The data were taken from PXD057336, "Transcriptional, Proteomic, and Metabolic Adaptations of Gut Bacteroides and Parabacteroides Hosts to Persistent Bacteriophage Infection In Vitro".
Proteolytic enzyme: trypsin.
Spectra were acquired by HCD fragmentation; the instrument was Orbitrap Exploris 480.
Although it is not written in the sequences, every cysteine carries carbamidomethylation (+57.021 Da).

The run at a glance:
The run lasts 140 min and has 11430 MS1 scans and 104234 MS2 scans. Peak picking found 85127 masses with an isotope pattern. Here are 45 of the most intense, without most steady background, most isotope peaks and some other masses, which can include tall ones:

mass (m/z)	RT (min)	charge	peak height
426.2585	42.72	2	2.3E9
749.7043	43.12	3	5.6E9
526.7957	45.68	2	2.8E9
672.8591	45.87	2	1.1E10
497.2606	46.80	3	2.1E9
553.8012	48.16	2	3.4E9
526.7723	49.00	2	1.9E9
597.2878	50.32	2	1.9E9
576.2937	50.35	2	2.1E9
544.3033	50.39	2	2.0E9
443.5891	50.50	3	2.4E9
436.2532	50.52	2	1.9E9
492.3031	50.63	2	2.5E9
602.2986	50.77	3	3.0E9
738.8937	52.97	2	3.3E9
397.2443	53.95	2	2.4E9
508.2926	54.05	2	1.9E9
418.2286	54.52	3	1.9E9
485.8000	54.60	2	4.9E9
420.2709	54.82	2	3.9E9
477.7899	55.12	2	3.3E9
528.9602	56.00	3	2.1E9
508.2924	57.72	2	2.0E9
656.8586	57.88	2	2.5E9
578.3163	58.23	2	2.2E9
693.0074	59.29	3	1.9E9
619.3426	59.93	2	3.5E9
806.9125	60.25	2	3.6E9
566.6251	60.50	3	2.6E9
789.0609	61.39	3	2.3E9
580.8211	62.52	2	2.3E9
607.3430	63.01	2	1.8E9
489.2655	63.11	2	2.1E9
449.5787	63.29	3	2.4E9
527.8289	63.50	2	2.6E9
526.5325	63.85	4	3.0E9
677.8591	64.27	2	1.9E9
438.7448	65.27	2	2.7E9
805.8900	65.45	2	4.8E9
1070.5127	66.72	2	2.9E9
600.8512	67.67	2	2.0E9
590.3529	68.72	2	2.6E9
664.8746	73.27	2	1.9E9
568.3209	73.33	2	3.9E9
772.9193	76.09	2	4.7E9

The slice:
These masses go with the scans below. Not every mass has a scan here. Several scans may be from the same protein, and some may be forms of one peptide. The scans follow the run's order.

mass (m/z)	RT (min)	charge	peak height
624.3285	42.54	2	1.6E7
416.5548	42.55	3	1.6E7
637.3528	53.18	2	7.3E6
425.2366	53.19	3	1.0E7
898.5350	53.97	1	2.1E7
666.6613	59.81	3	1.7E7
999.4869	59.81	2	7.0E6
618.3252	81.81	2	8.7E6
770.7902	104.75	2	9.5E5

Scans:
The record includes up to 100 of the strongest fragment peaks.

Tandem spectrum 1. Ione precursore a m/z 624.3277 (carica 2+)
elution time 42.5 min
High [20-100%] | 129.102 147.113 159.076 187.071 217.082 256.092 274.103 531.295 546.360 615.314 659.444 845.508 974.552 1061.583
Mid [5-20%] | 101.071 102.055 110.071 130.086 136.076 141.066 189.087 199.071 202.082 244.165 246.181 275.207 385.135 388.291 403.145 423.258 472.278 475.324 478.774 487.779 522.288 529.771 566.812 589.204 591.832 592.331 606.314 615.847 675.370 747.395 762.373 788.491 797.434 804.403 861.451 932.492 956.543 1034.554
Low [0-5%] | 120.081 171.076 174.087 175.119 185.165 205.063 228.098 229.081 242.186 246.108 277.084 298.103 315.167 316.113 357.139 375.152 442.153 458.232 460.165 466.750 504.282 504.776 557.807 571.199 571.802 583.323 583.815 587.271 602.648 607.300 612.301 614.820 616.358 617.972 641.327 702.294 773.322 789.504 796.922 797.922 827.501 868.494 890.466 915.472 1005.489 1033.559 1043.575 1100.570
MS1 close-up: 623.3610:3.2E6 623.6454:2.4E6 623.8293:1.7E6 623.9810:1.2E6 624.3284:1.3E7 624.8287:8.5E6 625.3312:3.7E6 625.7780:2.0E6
Annotated peaks: y(1) at 147.11, y(2) at 275.21, y(3) at 388.29, y(4) at 475.32, y(5) at 546.36, y(6) at 659.44, y(7) at 788.49, y(8) at 845.51, y(8) 2+ at 423.26, y(9) at 974.55, y(9) 2+ at 487.78, y(10) at 1061.58, y(10) 2+ at 531.30, y(11) 2+ at 566.81, b(2) at 187.07, b(3) at 274.10, b(4) at 403.15, b(5) at 460.17, b(6) at 589.20, b(7) at 702.29, y(1)-H2O at 129.10, y(1)-NH3 at 130.09, y(8)-H2O at 827.50, y(9)-H2O at 956.54, y(9)-H2O 2+ at 478.77, y(10)-H2O at 1043.58, y(10)-H2O 2+ at 522.29, y(11)-H2O 2+ at 557.81, b(3)-H2O at 256.09, b(4)-H2O at 385.14, b(5)-H2O at 442.15, b(6)-H2O at 571.20, a(2) at 159.08, a(3) at 246.11, a(4) at 375.15, int(SE-CO) at 189.09, int(SE-H2O) at 199.07, int(SE) at 217.08, int(LK) at 242.19, int(EGE-H2O) at 298.10, int(EGE) at 316.11, immonium E at 102.06
Likeliest peptide: DASEGEIASLKK
How sure: very high
Other possibilities: none close
From: Putative AAA-ATPase (BILFYP9_04840, A0A6N2XGB0, Bacteroides intestinalis)

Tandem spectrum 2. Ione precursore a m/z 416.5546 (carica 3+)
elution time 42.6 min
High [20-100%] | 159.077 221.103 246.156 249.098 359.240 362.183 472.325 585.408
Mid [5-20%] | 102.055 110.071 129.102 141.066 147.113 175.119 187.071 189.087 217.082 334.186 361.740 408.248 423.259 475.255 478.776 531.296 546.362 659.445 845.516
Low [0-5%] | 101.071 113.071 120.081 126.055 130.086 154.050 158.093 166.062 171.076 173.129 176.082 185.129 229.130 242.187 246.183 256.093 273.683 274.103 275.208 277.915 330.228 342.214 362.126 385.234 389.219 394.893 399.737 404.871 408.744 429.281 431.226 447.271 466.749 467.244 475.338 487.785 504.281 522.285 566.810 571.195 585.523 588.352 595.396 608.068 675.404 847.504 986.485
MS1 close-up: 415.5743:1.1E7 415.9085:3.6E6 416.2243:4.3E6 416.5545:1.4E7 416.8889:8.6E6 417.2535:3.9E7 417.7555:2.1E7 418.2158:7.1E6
Same neutral mass as scan 1, in a different charge state and at about the same time. Shared peaks include scan 1's y(2), y(5), y(6), y(8), y(8) 2+, y(9) 2+, y(10) 2+ and y(11) 2+.
Annotated peaks: y(1) at 147.11, y(2) at 275.21, y(5) at 546.36, y(5) 2+ at 273.68, y(6) at 659.45, y(6) 2+ at 330.23, y(8) at 845.52, y(8) 2+ at 423.26, y(9) 2+ at 487.79, y(10) 2+ at 531.30, y(11) 2+ at 566.81, b(2) at 187.07, b(3) at 274.10, y(1)-H2O at 129.10, y(1)-NH3 at 130.09, y(9)-H2O 2+ at 478.78, y(10)-H2O 2+ at 522.29, b(3)-H2O at 256.09, b(6)-H2O at 571.20, a(2) at 159.08, immonium E at 102.06
Likeliest peptide: DASEGEIASLKK
How sure: very high
Other possibilities: none close
From: Putative AAA-ATPase (BILFYP9_04840, A0A6N2XGB0, Bacteroides intestinalis)

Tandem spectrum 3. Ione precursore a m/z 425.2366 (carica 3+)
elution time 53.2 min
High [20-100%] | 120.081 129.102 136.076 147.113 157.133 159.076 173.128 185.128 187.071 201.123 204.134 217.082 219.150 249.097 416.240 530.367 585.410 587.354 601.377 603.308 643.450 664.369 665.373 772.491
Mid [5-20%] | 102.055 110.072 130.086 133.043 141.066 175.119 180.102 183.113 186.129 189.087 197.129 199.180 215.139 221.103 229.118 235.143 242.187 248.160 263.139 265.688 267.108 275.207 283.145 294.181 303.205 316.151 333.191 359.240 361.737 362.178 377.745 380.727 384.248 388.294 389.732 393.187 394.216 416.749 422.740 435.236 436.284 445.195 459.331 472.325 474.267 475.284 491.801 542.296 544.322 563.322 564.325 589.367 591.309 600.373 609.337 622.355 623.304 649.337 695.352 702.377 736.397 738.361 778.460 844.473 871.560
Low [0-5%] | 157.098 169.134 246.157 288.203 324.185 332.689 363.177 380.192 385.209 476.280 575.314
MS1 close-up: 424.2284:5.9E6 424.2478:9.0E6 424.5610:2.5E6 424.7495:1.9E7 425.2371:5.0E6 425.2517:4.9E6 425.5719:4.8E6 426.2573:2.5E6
Annotated peaks: y(1) at 147.11, y(2) at 275.21, y(3) at 388.29, y(4) at 459.33, y(5) at 530.37, y(5) 2+ at 265.69, y(6) at 643.45, y(7) at 772.49, y(8) at 871.56, y(8) 2+ at 436.28, y(10) 2+ at 544.32, b(2) at 187.07, y(1)-H2O at 129.10, y(1)-NH3 at 130.09, y(7)-H2O 2+ at 377.75, y(9)-H2O 2+ at 491.80, a(2) at 159.08, int(SEV) at 316.15, int(EIAA) at 385.21, int(SEVE) at 445.20, immonium E at 102.06
Likeliest peptide: DASEVEIAALKK
How sure: very high
Other possibilities: none close
From: a variant or close relative of Putative AAA-ATPase (BILFYP9_04840, A0A6N2XGB0, Bacteroides intestinalis)

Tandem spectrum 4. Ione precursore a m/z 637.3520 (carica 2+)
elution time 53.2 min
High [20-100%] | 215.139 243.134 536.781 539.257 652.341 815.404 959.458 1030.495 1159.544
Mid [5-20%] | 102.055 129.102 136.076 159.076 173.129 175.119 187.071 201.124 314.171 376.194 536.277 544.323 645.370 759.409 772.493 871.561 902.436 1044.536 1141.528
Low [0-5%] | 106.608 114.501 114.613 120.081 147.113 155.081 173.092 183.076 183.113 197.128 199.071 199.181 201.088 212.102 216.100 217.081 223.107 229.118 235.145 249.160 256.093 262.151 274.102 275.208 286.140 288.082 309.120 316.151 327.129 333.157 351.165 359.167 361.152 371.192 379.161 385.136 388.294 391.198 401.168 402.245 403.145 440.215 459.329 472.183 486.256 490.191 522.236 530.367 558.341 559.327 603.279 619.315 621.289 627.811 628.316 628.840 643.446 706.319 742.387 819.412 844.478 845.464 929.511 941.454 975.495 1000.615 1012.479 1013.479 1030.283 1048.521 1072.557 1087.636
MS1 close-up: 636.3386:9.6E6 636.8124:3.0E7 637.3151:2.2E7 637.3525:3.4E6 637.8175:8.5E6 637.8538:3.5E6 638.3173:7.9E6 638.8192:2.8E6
The same neutral mass as scan 3, in a different charge state and at about the same time. Recurring here: that scan's y(2), y(3), y(4), y(5), y(6), y(7), y(8) and y(10) 2+.
Annotated peaks: y(1) at 147.11, y(2) at 275.21, y(3) at 388.29, y(4) at 459.33, y(5) at 530.37, y(6) at 643.45, y(7) at 772.49, y(8) at 871.56, y(9) at 1000.62, y(10) at 1087.64, y(10) 2+ at 544.32, b(2) at 187.07, b(3) at 274.10, b(4) at 403.15, y(1)-H2O at 129.10, b(3)-H2O at 256.09, b(4)-H2O at 385.14, a(2) at 159.08, parent-NH3 2+ at 628.84, immonium E at 102.06
Likeliest peptide: DASEVEIAALKK
How sure: high
Other possibilities: none close
From: a variant or close relative of Putative AAA-ATPase (BILFYP9_04840, A0A6N2XGB0, Bacteroides intestinalis)
Probable second peptide in the scan: IEAGSYIYNSR, 2+, precursor 636.81. Ions: y(1) at 175.12, b(2) at 243.13, y(2) at 262.15, b(3) at 314.17, b(4) at 371.19, y(3) at 376.19, y(4) at 539.26, b(6) at 621.29, y(5) at 652.34, y(6) at 815.40, y(7) at 902.44, y(8) at 959.46, y(9) at 1030.50, y(10) at 1159.54

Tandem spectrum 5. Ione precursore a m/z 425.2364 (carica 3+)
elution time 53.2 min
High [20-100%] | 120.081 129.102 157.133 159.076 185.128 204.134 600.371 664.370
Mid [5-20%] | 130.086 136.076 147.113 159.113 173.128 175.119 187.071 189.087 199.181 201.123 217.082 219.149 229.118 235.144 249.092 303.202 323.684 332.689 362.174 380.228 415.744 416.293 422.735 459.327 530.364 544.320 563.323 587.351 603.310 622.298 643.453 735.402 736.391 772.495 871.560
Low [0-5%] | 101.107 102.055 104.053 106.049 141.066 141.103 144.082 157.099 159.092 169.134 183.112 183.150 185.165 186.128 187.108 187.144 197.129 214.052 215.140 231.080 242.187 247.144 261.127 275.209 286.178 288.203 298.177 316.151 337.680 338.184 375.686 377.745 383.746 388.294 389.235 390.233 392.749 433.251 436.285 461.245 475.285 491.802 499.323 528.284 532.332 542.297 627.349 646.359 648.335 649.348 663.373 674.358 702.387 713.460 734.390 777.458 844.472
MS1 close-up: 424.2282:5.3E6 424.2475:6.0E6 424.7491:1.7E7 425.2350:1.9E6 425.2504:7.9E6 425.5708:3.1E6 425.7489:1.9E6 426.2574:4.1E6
Same precursor as scan 3 and at about the same time. Shared peaks include scan 3's y(3), y(4), y(5), y(6), y(7), y(8), y(8) 2+ and y(10) 2+.
Annotated peaks: y(1) at 147.11, y(2) at 275.21, y(3) at 388.29, y(4) at 459.33, y(5) at 530.36, y(6) at 643.45, y(7) at 772.50, y(8) at 871.56, y(8) 2+ at 436.29, y(10) 2+ at 544.32, b(2) at 187.07, y(1)-H2O at 129.10, y(1)-NH3 at 130.09, y(7)-H2O 2+ at 377.75, y(9)-H2O 2+ at 491.80, a(2) at 159.08, immonium K at 101.11, immonium E at 102.06
Likeliest peptide: DASEVEIAALKK
How sure: very high
Other possibilities: none close
From: a variant or close relative of Putative AAA-ATPase (BILFYP9_04840, A0A6N2XGB0, Bacteroides intestinalis)
Probable second peptide in the scan: ALTM(+15.99)LVGK, 2+, precursor 424.75. Ions: b(2) at 185.13, y(2) at 204.13, b(3) at 286.18, y(3) at 303.20, y(5) at 563.32, y(6) at 664.37, b(7) at 702.39, y(7) at 777.46

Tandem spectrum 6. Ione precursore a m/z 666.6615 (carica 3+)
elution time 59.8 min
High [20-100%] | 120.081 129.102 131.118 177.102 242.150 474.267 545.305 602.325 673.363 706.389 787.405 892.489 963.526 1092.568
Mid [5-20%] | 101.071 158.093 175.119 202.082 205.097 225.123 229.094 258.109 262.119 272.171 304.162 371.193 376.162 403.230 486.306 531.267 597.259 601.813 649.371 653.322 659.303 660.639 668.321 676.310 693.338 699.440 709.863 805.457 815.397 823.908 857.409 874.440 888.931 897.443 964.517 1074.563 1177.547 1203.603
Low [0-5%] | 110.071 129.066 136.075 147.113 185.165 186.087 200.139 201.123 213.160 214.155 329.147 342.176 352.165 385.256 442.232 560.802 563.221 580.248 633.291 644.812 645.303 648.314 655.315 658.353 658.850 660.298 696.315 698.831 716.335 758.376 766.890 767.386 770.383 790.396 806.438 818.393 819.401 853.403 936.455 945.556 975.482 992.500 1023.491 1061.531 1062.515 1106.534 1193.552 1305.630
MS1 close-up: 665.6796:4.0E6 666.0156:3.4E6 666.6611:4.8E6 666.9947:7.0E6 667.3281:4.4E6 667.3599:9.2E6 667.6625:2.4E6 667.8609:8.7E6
Annotated peaks: y(1) at 175.12, y(2) at 304.16, y(3) at 403.23, y(4) at 474.27, y(5) at 545.31, y(6) at 602.33, y(7) at 673.36, y(8) at 787.41, y(9) at 874.44, y(10) at 975.48, y(11) at 1062.52, y(12) at 1177.55, y(13) at 1305.63, y(13) 2+ at 653.32, y(14) 2+ at 709.86, y(15) 2+ at 766.89, y(16) 2+ at 823.91, y(17) 2+ at 897.44, b(2) at 205.10, b(3) at 352.17, b(5) at 580.25, b(6) at 693.34, b(8) at 936.46, b(9) at 1023.49, b(13) 2+ at 698.83, y(1)-NH3 at 158.09, y(8)-NH3 at 770.38, y(9)-NH3 at 857.41, y(13)-NH3 2+ at 644.81, y(15)-NH3 2+ at 758.38, y(16)-NH3 2+ at 815.40, y(17)-NH3 2+ at 888.93, b(5)-NH3 at 563.22, b(6)-NH3 at 676.31, b(10)-H2O at 1106.53, b(11)-H2O at 1193.55, a(2) at 177.10, int(AG-CO) at 101.07, int(AG) at 129.07, int(NA) at 186.09, int(SN) at 202.08, int(NN) at 229.09, int(FN) at 262.12, int(NNI) at 342.18, int(FNN) at 376.16, immonium F at 120.08, y(15) 2+ isotope at 767.39
Likeliest peptide: GFFNNIKDSTSNAGAAVER
How sure: very high
Other possibilities: none close
From: Putative AAA-ATPase (BILFYP9_04840, A0A6N2XGB0, Bacteroides intestinalis)
Probable second peptide in the scan: LQEASVGYTIPR, 2+, precursor 667.36. Ions: b(2) at 242.15, y(2) at 272.17, b(3) at 371.19, y(3) at 385.26, b(4) at 442.23, y(4) at 486.31, y(5) at 649.37, y(6) at 706.39, y(7) at 805.46, y(8) at 892.49, y(9) at 963.53, y(10) at 1092.57

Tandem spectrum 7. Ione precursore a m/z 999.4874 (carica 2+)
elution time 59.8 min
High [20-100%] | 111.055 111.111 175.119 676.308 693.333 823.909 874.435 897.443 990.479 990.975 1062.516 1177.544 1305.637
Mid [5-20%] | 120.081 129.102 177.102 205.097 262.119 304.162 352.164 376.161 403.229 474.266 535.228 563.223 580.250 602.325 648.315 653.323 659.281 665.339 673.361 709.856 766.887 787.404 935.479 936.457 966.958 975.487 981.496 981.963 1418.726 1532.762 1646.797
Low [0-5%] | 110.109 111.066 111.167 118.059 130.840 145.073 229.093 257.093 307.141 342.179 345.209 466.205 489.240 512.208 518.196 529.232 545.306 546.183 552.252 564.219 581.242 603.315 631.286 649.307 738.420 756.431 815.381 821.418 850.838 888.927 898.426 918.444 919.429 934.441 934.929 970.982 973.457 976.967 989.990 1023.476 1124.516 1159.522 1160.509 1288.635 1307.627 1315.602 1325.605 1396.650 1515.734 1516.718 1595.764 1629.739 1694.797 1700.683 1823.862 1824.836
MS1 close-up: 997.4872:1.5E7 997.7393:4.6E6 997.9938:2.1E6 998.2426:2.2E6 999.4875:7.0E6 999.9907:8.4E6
Same neutral mass as scan 6, at another charge and at about the same time. Recurring here: that scan's y(11), y(12), y(13), y(13) 2+, y(14) 2+, y(15) 2+, y(16) 2+ and y(17) 2+.
Annotated peaks: y(1) at 175.12, y(2) at 304.16, y(3) at 403.23, y(4) at 474.27, y(5) at 545.31, y(6) at 602.33, y(7) at 673.36, y(8) at 787.40, y(9) at 874.44, y(10) at 975.49, y(11) at 1062.52, y(12) at 1177.54, y(13) at 1305.64, y(13) 2+ at 653.32, y(14) at 1418.73, y(14) 2+ at 709.86, y(15) at 1532.76, y(15) 2+ at 766.89, y(16) at 1646.80, y(16) 2+ at 823.91, y(17) 2+ at 897.44, y(18) 2+ at 970.98, b(2) at 205.10, b(3) at 352.16, b(4) at 466.21, b(5) at 580.25, b(6) at 693.33, b(7) at 821.42, b(8) at 936.46, b(9) at 1023.48, b(12) at 1325.61, b(13) at 1396.65, b(16) at 1595.76, b(17) at 1694.80, b(18) at 1823.86, y(12)-H2O at 1159.52, y(12)-NH3 at 1160.51, y(15)-NH3 at 1515.73, y(16)-NH3 2+ at 815.38, y(17)-NH3 2+ at 888.93, b(5)-NH3 at 563.22, b(6)-NH3 at 676.31, b(8)-H2O at 918.44, b(8)-NH3 at 919.43, a(2) at 177.10, a(5) at 552.25, a(6) at 665.34, parent-H2O 2+ at 990.48, parent-NH3 2+ at 990.98, int(NN) at 229.09, int(FN) at 262.12, int(NNI) at 342.18, int(FNN) at 376.16, immonium F at 120.08
Likeliest peptide: GFFNNIKDSTSNAGAAVER
How sure: very high
Other possibilities: none close
From: Putative AAA-ATPase (BILFYP9_04840, A0A6N2XGB0, Bacteroides intestinalis)

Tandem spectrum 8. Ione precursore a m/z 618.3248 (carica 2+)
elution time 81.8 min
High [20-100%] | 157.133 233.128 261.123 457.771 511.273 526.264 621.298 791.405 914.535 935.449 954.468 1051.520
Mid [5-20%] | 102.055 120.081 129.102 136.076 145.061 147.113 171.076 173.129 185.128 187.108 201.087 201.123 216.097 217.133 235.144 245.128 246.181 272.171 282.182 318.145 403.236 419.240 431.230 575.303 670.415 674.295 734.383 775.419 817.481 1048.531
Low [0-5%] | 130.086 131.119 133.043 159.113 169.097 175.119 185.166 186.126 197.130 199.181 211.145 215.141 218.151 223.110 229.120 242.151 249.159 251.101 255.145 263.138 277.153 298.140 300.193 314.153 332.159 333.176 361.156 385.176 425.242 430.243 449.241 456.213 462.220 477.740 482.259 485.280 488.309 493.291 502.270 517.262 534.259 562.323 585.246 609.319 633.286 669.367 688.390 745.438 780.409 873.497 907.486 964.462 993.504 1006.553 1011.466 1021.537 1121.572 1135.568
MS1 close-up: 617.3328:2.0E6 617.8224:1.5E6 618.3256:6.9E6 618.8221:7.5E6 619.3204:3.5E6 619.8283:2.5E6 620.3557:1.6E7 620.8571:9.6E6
Annotated peaks: y(1) at 175.12, y(2) at 272.17, y(3) at 419.24, y(5) at 621.30, y(6) at 734.38, y(7) at 791.41, y(8) at 954.47, y(8) 2+ at 477.74, y(9) at 1051.52, y(9) 2+ at 526.26, b(2) at 185.13, b(3) at 282.18, b(5) at 502.27, y(2)-NH3 at 255.15, y(9)-H2O 2+ at 517.26, a(2) at 157.13, parent-H2O 2+ at 609.32, int(IS-CO) at 173.13, int(IS) at 201.12, int(LP) at 211.15, int(FP-CO) at 217.13, int(PY-CO) at 233.13, int(FP) at 245.13, int(PY) at 261.12, int(PYG) at 318.15, int(LPYG) at 431.23, int(PYGISD) at 633.29, immonium F at 120.08, immonium Y at 136.08
Likeliest peptide: ALPYGISDFPR
How sure: moderate
Other possibilities: ALPYGLSDFPR (very low)
I/L variants: identical fragment masses.
From: Putative AAA-ATPase (BILFYP9_04840, A0A6N2XGB0, Bacteroides intestinalis)
Probable second peptide in the scan: VSICSIIEDAK, 2+, precursor 617.82. Ions: y(1) at 147.11, b(2) at 187.11, y(2) at 218.15, b(3) at 300.19, y(3) at 333.18, y(4) at 462.22, y(5) at 575.30, y(6) at 688.39, y(7) at 775.42, y(8) at 935.45, y(9) at 1048.53, y(10) at 1135.57

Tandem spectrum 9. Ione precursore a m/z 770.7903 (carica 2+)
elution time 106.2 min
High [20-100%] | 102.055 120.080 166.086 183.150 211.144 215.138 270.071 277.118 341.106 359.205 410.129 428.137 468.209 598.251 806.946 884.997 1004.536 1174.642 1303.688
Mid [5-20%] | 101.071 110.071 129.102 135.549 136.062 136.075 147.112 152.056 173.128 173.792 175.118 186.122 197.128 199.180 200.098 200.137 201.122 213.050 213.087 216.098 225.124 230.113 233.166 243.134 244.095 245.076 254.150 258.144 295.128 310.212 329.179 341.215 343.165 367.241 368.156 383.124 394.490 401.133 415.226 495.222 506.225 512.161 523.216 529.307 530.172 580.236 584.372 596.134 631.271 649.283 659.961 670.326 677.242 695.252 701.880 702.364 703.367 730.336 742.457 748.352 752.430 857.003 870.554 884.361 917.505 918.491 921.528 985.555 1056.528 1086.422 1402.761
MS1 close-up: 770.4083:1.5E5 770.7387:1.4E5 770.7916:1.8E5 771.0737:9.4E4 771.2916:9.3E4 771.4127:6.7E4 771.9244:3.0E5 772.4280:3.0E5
Annotated peaks: none
Likeliest peptide: no reliable match

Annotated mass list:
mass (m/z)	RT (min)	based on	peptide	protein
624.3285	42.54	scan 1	DASEGEIASLKK	Putative AAA-ATPase (A0A6N2XGB0)
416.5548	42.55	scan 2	DASEGEIASLKK	Putative AAA-ATPase (A0A6N2XGB0)
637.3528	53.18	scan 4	DASEVEIAALKK	a variant or close relative of Putative AAA-ATPase (A0A6N2XGB0)
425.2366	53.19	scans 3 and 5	DASEVEIAALKK	a variant or close relative of Putative AAA-ATPase (A0A6N2XGB0)
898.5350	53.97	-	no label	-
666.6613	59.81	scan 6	GFFNNIKDSTSNAGAAVER	Putative AAA-ATPase (A0A6N2XGB0)
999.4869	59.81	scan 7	GFFNNIKDSTSNAGAAVER	Putative AAA-ATPase (A0A6N2XGB0)
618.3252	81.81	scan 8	ALPYGISDFPR (I or L uncertain)	Putative AAA-ATPase (A0A6N2XGB0)
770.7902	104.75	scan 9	no label	-

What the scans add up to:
- Scans 1, 2, 3, 4, 5, 6, 7 and 8: 4 peptides of Putative AAA-ATPase (BILFYP9_04840, A0A6N2XGB0, Bacteroides intestinalis) or of its close relatives.